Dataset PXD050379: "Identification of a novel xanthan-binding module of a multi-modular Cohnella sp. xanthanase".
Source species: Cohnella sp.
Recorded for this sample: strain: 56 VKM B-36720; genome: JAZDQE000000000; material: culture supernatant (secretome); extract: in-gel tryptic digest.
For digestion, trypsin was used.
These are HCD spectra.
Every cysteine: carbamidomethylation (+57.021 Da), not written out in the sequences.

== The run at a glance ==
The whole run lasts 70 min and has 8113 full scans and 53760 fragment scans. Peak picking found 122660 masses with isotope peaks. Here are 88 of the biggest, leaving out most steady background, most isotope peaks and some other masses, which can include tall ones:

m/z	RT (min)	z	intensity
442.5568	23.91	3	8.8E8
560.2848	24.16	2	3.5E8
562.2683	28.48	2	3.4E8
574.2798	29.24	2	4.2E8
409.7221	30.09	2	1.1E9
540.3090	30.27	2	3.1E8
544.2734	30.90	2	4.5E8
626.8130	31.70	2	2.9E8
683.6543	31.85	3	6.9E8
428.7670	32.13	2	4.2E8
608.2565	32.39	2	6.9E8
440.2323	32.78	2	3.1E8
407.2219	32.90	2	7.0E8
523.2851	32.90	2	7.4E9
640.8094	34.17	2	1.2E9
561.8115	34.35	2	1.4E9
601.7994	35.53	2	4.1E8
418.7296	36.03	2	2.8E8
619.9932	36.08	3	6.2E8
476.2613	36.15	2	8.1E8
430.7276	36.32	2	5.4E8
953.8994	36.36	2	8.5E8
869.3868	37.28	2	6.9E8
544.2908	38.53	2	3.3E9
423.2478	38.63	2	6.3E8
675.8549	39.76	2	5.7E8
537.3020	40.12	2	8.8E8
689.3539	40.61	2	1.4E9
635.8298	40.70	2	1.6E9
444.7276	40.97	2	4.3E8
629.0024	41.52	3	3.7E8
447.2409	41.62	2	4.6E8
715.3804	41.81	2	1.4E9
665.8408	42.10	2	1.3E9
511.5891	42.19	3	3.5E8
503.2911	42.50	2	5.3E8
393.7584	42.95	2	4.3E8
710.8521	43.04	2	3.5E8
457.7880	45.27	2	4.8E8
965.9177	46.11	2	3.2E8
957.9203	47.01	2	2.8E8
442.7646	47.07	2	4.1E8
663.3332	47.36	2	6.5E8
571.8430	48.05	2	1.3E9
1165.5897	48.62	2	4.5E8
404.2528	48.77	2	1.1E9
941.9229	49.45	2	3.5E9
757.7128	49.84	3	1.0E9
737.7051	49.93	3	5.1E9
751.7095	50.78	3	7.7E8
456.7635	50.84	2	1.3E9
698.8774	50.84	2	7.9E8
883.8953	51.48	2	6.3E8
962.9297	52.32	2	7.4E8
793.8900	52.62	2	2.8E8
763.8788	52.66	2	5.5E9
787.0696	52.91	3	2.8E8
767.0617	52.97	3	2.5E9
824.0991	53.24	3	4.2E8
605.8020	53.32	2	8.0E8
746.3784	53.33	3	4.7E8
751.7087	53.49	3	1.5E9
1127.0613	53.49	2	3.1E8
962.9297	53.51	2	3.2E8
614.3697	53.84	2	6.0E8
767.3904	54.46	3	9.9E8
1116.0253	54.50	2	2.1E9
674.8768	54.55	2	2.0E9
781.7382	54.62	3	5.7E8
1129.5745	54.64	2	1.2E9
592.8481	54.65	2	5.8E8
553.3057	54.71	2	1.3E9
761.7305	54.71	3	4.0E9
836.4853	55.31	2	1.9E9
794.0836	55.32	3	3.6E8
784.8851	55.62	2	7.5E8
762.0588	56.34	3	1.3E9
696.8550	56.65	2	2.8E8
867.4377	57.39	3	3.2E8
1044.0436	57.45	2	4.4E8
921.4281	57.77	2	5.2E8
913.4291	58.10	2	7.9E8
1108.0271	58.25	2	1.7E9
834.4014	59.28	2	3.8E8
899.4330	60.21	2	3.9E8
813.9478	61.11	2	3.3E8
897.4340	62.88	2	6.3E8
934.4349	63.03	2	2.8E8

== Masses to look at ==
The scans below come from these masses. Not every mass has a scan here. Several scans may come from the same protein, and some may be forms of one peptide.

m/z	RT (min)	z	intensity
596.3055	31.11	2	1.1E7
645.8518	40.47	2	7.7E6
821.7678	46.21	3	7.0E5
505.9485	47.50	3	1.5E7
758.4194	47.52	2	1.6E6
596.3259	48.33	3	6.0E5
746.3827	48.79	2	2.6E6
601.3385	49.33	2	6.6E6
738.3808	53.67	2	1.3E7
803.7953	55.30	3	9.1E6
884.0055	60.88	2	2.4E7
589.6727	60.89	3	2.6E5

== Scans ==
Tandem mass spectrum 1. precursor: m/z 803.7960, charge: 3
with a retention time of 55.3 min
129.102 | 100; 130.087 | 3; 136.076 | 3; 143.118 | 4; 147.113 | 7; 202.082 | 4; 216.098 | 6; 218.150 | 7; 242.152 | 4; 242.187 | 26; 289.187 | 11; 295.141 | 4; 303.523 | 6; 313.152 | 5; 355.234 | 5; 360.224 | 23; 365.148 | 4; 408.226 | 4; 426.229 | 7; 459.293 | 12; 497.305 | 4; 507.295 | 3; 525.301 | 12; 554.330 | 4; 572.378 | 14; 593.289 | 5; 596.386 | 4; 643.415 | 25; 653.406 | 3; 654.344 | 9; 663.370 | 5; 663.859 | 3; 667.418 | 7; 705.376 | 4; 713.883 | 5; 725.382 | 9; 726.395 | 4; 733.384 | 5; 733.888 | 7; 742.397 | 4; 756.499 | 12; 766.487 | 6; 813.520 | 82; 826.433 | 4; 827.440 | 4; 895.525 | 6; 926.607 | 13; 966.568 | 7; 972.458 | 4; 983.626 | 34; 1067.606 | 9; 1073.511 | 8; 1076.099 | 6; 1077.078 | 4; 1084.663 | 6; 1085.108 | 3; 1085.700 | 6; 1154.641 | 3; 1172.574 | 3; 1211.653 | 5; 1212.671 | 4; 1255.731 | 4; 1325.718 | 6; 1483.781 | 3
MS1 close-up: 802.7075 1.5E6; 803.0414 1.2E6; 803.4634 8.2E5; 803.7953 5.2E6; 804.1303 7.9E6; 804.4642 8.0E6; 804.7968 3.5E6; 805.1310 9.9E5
Likeliest peptide: LKPGGTIVEATSGNTGIGLALVAAAK
Probability correct: 99%
Matched peaks:
129.102  y1-18
813.520  y9
983.626  y11
242.187  b2
643.415  y7
360.224  y4
572.378  y6
926.607  y10
459.293  y5
756.499  y8
525.301  b11-18^2+
289.187  y3
1067.606  b11
654.344  b14-18^2+
147.113  y1
218.150  y2
667.418  b7
733.888  b16-17^2+
966.568  b10
1084.663  y12
1076.099  y24-17^2+
216.098  internal NT
895.525  b9
766.487  b8
1325.718  b14
313.152  internal PGGT
713.883  b15^2+
355.234  internal IGLA
733.384  b16-18^2+
1211.653  b13
554.330  b6
827.440  b18^2+
1255.731  y14
742.397  b16^2+
705.376  b15-17^2+
242.152  internal GLA
1483.781  b16
130.087  y1-17
1154.641  b12

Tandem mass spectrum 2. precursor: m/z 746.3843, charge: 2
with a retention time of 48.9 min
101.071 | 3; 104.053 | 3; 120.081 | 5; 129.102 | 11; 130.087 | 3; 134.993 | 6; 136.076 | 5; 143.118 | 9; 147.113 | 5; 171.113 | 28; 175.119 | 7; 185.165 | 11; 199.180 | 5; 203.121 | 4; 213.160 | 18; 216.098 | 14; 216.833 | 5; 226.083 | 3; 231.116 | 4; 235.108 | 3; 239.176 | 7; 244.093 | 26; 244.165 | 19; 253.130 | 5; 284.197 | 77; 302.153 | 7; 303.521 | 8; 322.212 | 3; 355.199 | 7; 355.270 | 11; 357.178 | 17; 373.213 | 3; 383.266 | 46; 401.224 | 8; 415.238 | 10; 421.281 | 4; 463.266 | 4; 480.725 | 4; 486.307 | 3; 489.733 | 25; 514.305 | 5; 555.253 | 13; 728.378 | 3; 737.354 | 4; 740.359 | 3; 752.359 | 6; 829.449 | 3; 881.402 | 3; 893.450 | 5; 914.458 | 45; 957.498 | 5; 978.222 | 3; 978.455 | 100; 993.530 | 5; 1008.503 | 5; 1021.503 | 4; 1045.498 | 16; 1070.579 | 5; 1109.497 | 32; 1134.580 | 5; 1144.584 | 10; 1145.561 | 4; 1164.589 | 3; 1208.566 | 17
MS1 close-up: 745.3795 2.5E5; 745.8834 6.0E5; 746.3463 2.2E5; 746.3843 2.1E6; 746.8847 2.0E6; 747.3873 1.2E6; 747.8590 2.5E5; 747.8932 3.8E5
Likeliest peptide: AVIVMPETM[+15.9949]SLER
Probability correct: 99%
Matched peaks:
978.455  y8
284.197  b3
383.266  b4
914.458  y8-64
1109.497  y9
171.113  b2
489.733  y8^2+
213.160  internal VI
1208.566  y10
1045.498  y9-64
555.253  y9^2+
355.270  a4
185.165  internal VI-28
143.118  a2
175.119  y1
752.359  y6
514.305  b5
203.121  internal VM-28
231.116  internal VM
480.725  y8-18^2+
104.053  immonium M
881.402  y7

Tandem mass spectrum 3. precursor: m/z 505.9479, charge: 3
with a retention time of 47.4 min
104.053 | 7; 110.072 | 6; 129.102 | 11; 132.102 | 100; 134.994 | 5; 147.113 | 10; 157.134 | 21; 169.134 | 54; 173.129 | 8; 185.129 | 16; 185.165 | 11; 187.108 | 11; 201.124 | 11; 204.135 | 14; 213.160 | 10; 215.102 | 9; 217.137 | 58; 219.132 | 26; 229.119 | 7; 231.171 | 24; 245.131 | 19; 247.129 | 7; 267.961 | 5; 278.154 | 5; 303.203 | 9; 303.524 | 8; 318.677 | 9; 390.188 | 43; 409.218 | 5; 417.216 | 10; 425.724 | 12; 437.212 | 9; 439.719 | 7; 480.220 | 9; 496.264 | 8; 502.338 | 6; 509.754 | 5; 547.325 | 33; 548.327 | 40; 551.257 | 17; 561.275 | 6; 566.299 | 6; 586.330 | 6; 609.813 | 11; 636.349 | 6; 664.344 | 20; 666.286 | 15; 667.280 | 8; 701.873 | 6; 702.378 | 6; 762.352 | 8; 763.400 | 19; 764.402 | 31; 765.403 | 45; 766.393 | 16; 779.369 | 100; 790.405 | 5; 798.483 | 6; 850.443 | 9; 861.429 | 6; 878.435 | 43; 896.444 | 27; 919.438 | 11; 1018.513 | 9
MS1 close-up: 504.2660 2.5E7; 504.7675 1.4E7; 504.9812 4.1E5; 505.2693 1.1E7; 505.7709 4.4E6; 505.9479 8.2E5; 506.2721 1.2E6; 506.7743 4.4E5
Likeliest peptide: IAISIVEEAEKEGK
Probability correct: 90%
Matched peaks:
157.134  a2
185.129  b2
204.135  y2
129.102  y1-18
609.813  y11^2+
919.438  y8
187.108  y2-17
147.113  y1
1018.513  y9
702.378  y13^2+ iso1
566.299  y10^2+
701.873  y13^2+
509.754  y9^2+
790.405  y7

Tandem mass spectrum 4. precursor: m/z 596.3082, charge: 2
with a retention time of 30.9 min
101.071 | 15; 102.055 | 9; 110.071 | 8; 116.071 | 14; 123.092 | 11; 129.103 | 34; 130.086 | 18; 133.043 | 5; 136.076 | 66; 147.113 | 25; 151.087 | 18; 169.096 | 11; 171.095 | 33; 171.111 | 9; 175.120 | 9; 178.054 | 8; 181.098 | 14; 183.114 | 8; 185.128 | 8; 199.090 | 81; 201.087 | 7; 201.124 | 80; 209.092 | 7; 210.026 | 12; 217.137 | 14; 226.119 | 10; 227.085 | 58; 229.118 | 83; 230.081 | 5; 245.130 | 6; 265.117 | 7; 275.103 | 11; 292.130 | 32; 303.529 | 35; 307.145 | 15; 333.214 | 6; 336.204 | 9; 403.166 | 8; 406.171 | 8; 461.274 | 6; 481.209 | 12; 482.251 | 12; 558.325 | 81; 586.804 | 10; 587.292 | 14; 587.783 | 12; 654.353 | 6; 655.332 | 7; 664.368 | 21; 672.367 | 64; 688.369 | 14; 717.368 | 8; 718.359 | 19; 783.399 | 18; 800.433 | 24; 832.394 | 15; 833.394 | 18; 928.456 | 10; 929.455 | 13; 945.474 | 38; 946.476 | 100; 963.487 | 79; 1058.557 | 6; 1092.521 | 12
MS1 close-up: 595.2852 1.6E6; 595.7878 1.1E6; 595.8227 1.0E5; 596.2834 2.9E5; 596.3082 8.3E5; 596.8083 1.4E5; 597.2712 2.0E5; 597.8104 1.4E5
Likeliest peptide: VEYQNPGASVK
Probability correct: 99%
Matched peaks:
946.476  y9-17
229.118  b2
558.325  y6
201.124  a2
963.487  y9
136.076  immonium Y
672.367  y7
945.474  y9-18
129.103  y1-18
292.130  internal YQ
147.113  y1
800.433  y8
130.086  y1-17
783.399  y8-17
101.071  immonium Q
587.292  prec-18^2+
482.251  y9^2+
1092.521  y10
587.783  prec-17^2+
226.119  internal PGA
102.055  immonium E
406.171  internal YQN
655.332  y7-17
333.214  y3
654.353  y7-18
461.274  y5

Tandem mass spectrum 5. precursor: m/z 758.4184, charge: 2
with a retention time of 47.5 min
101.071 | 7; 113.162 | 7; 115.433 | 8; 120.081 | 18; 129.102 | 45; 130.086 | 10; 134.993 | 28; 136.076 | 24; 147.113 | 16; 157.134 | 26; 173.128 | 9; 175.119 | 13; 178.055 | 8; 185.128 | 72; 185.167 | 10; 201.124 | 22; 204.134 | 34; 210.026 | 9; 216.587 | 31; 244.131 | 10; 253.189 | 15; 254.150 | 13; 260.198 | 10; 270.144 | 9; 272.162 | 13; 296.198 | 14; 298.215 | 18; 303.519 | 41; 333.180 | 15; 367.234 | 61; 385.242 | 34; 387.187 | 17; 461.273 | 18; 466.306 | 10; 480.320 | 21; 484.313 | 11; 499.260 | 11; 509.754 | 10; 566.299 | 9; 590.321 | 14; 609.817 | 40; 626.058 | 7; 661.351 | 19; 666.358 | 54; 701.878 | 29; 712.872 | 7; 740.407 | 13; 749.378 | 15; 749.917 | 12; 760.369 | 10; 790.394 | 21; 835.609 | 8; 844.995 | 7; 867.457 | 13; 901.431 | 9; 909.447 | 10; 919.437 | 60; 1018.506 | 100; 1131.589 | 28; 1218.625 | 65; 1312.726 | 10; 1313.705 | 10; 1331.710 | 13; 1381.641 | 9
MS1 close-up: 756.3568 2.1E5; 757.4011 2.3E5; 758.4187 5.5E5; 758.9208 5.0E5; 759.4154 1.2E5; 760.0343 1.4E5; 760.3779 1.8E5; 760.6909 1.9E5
Same neutral mass as scan 3, in a different charge state and at about the same time. The peaks in common include that scan's y2, y7, y8, y9, y9^2+, y10^2+, y11^2+ and y13^2+.
Likeliest peptide: IAISIVEEAEKEGK
Probability correct: 99%
Matched peaks:
1018.506  y9
185.128  b2
1218.625  y11
367.234  b4-18
919.437  y8
666.358  y12^2+
129.102  y1-18
609.817  y11^2+
385.242  b4
204.134  y2
701.878  y13^2+
1131.589  y10
157.134  a2
201.124  internal IS
480.320  b5-18
790.394  y7
661.351  y6
461.273  y4
298.215  b3
387.187  y7-17^2+
147.113  y1
333.180  y3
590.321  y5
272.162  internal AIS
254.150  internal AIS-18
1331.710  y12
1313.705  y12-18
509.754  y9^2+
130.086  y1-17
566.299  y10^2+
173.128  internal IS-28
901.431  y8-18

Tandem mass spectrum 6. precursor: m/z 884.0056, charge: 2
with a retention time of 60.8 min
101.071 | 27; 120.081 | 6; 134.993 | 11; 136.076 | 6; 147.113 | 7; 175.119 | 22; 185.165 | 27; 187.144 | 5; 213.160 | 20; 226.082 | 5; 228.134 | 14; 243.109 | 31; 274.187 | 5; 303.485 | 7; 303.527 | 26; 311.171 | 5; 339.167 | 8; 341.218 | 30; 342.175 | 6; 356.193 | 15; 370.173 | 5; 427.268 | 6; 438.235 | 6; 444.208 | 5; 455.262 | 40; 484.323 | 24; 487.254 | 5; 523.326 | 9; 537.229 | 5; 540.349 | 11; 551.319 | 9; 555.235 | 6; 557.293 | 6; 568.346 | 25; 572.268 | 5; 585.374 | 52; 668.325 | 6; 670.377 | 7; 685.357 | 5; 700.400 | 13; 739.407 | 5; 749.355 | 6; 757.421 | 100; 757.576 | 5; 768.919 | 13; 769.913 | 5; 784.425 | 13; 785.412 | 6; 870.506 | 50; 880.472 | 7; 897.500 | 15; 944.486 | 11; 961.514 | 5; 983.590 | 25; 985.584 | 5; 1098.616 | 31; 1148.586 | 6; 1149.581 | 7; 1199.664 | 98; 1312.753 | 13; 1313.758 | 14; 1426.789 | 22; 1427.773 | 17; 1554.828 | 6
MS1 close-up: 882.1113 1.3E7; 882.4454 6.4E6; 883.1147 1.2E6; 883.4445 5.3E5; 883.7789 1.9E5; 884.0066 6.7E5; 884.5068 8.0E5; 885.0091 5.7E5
Likeliest peptide: IVQNITDLIGDTPLVR
Probability correct: 99%
Matched peaks:
757.421  y7
1199.664  y11
585.374  y5
870.506  y8
455.262  b4
1098.616  y10
243.109  internal QN
341.218  b3
185.165  a2
101.071  immonium Q
983.590  y9
568.346  b5
484.323  y4
175.119  y1
1426.789  y13
213.160  b2
356.193  internal QNI
897.500  b8
228.134  internal VQ
1313.758  y12 iso1
700.400  y6
1312.753  y12
768.919  y14-18^2+
784.425  b7
540.349  a5
551.319  b5-17
880.472  b8-17
342.175  internal VQN
427.268  a4
438.235  b4-17
274.187  y2
444.208  internal NITD
739.407  y7-18

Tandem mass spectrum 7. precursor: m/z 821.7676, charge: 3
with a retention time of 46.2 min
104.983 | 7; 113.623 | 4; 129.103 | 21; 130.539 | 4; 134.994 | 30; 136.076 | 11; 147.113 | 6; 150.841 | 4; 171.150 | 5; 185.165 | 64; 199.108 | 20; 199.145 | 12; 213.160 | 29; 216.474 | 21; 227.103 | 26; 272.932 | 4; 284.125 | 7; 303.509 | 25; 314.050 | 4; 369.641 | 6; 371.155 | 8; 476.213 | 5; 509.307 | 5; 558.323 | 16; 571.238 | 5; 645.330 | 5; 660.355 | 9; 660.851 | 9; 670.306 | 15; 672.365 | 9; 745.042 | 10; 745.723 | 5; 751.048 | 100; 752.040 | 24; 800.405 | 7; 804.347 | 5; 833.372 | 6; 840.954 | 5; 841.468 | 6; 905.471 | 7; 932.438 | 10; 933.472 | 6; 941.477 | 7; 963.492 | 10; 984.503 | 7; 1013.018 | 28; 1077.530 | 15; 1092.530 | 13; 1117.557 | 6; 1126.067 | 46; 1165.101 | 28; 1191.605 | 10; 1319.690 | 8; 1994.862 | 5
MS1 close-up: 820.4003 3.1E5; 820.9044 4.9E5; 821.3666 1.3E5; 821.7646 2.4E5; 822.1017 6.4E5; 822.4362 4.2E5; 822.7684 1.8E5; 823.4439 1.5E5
Against scan 4, the neutral mass is about 1271.68 Da heavier. Recurring here: that scan's y1, y6, y7, y9 and y10.
Likeliest peptide: IVPEGSAEVYVKVEYQNPGASVK
Probability correct: 99%
Matched peaks:
751.048  y21^3+
185.165  a2
1126.067  y21^2+
213.160  b2
1013.018  y19^2+
129.103  y1-18
558.323  y6
1077.530  y20^2+
1092.530  y10
136.076  immonium Y
1191.605  y11
963.492  y9
672.365  y7
660.851  y12^2+ iso1
660.355  y12^2+
371.155  internal PEGS
1319.690  y12
984.503  y18^2+
905.471  y16^2+
284.125  internal PEG
1117.557  y21-17^2+
147.113  y1
840.954  y15^2+
571.238  internal PEGSAE

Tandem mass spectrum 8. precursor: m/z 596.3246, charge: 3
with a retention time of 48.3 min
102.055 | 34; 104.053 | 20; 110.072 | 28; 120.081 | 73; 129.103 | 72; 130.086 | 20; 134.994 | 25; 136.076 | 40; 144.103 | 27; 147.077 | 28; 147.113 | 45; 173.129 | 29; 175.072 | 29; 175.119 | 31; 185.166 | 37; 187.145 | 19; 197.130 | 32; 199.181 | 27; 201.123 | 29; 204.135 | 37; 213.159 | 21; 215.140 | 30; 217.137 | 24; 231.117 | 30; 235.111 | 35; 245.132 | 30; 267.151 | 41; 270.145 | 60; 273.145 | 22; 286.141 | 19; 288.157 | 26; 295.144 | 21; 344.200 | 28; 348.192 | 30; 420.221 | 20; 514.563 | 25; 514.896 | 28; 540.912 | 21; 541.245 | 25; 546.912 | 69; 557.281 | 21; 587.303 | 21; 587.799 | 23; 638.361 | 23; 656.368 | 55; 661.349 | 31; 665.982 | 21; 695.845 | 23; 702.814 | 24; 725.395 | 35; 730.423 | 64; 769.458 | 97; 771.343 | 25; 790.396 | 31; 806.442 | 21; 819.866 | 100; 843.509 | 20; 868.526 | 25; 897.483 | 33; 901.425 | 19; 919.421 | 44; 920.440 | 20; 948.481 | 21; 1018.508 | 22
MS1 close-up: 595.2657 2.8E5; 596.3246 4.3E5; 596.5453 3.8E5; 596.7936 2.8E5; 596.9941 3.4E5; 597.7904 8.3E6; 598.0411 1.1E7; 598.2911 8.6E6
Against scan 5, this peptide measures about 271.13 Da heavier. Shared peaks include that scan's y1, y2, y6, y7 and y9. Shifted by that mass: that scan's b4 to 656.368 (b6 here).
Likeliest peptide: DRIAISIVEEAEKEGK
Probability correct: 90%
Matched peaks:
769.458  b7
129.103  y1-18
656.368  b6
147.113  y1
204.135  y2
102.055  immonium E
661.349  y6
790.396  y7
868.526  b8
638.361  b6-18
1018.508  y9
130.086  y1-17
901.425  y8-18

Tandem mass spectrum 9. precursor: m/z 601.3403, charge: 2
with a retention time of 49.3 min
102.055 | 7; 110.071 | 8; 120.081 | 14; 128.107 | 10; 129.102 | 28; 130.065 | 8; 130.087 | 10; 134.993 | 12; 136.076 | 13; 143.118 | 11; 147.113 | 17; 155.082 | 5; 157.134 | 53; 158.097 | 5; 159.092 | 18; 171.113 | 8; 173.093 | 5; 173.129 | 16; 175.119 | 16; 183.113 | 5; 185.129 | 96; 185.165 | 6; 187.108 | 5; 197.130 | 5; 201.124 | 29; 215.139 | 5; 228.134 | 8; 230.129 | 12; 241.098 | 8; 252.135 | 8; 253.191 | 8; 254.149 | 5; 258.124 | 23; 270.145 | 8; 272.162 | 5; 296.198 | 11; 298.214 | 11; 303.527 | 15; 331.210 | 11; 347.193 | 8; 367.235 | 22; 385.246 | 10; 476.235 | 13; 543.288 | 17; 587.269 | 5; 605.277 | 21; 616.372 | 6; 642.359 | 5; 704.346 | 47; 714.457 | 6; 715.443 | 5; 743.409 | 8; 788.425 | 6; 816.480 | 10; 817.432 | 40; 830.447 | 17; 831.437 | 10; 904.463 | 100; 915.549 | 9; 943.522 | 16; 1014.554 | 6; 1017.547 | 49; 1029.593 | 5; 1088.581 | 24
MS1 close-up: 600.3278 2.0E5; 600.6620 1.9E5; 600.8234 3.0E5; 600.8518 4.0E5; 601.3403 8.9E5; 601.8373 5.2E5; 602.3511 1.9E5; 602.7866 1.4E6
Relative to scan 3, the neutral mass is about 314.16 Da lighter. Recurring here: scan 3's b2 and y1. Shifted by that mass: that scan's y8 to 605.277 (y5 here), y9 to 704.346 (y6 here).
Likeliest peptide: IAISIVEEAEK
Probability correct: 99%
Matched peaks:
904.463  y8
185.129  b2
157.134  a2
1017.547  y9
704.346  y6
817.432  y7
201.124  internal IS
129.102  y1-18
1088.581  y10
367.235  b4-18
605.277  y5
147.113  y1
173.129  internal IS-28
476.235  y4
298.214  b3
130.087  y1-17
385.246  b4
347.193  y3
102.055  immonium E
254.149  internal AIS-18
183.113  internal IS-18
587.269  y5-18
272.162  internal AIS

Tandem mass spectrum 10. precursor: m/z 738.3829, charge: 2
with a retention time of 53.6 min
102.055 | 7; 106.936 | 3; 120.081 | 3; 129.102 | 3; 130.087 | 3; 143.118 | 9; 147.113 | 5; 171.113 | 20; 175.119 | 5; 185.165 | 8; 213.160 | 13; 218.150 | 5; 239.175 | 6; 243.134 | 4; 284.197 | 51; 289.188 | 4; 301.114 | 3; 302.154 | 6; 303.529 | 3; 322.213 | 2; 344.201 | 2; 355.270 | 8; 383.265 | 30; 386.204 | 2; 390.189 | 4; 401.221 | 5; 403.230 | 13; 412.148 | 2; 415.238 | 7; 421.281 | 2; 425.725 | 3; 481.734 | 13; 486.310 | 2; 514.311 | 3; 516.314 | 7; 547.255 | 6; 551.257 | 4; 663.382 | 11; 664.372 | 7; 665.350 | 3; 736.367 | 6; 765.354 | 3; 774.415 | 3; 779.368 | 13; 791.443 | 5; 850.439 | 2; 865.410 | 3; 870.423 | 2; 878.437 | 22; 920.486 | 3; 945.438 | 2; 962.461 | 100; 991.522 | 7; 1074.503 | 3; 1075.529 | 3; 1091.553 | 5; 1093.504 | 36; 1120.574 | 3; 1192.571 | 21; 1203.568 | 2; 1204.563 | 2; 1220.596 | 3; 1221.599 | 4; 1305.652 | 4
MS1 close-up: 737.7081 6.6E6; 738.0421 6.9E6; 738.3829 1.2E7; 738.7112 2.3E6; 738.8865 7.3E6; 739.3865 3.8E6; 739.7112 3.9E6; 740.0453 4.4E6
Relative to scan 2, this peptide measures about 16.00 Da lighter. The peaks in common include scan 2's b2, b3, b4, b5 and y1. Shifted by that mass, divided by the ion's charge: scan 2's y6 to 736.367, y7 to 865.410, y8 to 962.461, y8^2+ to 481.734, y9 to 1093.504.
Likeliest peptide: AVIVMPETMSLER
Probability correct: 99%
Matched peaks:
962.461  y8
284.197  b3
1093.504  y9
383.265  b4
1192.571  y10
171.113  b2
213.160  internal VI
481.734  y8^2+
143.118  a2
185.165  internal VI-28
355.270  a4
102.055  immonium E
736.367  y6
547.255  y9^2+
175.119  y1
1305.652  y11
243.134  internal LE
514.311  b5
865.410  y7
945.438  y8-17
344.201  internal IVM
486.310  a5
Likely co-fragmented peptide: LGEHNIDVLEGNEQFINAAK, charge 3, m/z 737.71; its peaks: y1 147.113, y2 218.150, y3 289.188, y4 403.230, y5 516.314, b5 551.257, y6 663.382, b7 779.368, y7 791.443, b8 878.437, y8 920.486, b9 991.522, y10 1091.553, y11 1220.596

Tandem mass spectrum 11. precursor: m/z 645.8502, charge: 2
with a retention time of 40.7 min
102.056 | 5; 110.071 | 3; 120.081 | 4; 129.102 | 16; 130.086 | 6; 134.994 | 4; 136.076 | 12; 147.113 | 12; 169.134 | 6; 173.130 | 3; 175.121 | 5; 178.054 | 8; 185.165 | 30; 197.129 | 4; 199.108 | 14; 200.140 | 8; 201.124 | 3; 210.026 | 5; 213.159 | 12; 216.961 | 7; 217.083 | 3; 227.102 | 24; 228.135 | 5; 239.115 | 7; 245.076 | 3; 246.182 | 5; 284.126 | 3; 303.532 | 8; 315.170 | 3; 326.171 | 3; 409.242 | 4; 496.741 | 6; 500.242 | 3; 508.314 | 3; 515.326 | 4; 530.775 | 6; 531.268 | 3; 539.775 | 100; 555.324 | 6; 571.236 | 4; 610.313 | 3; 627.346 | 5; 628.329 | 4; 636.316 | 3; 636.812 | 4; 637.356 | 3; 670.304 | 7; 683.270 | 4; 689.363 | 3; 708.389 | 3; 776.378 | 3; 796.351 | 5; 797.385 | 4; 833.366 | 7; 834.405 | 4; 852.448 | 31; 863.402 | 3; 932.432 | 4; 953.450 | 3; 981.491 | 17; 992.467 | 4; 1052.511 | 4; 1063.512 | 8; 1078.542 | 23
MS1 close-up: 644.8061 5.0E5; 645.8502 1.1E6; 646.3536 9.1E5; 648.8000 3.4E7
Relative to scan 7, this peptide measures about 1172.60 Da lighter. Recurring here: that scan's b2 and y1. Shifted by that mass, divided by the ion's charge: scan 7's y21^2+ to 539.775 (y10^2+ here).
Likeliest peptide: IVPEGSAEVYVK
Probability correct: 99%
Matched peaks:
539.775  y10^2+
852.448  y8
185.165  a2
227.102  internal PE
1078.542  y10
981.491  y9
129.102  y1-18
199.108  internal PE-28
213.159  b2
147.113  y1
136.076  immonium Y
130.086  y1-17
530.775  y10-18^2+
169.134  internal VP-28
102.056  immonium E
246.182  y2
571.236  internal PEGSAE
197.129  internal VP
409.242  y3
284.126  internal PEG
708.389  y6
508.314  y4
326.171  internal VPE
531.268  y10-17^2+
637.356  y5

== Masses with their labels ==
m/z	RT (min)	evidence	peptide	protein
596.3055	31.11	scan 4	VEYQNPGASVK	cysK
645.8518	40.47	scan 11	IVPEGSAEVYVK	cysK
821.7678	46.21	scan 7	IVPEGSAEVYVKVEYQNPGASVK	cysK
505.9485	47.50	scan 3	IAISIVEEAEKEGK	cysK
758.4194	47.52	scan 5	IAISIVEEAEKEGK	cysK
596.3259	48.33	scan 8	DRIAISIVEEAEKEGK	cysK
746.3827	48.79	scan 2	AVIVMPETM[+15.9949]SLER	cysK
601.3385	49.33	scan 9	IAISIVEEAEK	cysK
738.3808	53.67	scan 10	AVIVMPETMSLER	cysK
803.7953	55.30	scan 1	LKPGGTIVEATSGNTGIGLALVAAAK	cysK
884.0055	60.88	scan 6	IVQNITDLIGDTPLVR	cysK
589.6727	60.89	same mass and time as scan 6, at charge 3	IVQNITDLIGDTPLVR	cysK

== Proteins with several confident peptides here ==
- Scans 1, 2, 3, 4, 5, 6, 7, 8, 9, 10 and 11: 9 peptides of Cysteine synthase (cysK, A0ABT6TR73, Cohnella hashimotonis). These scans cover residues 4-19, 23-87 and 91-103 of its 312 residues.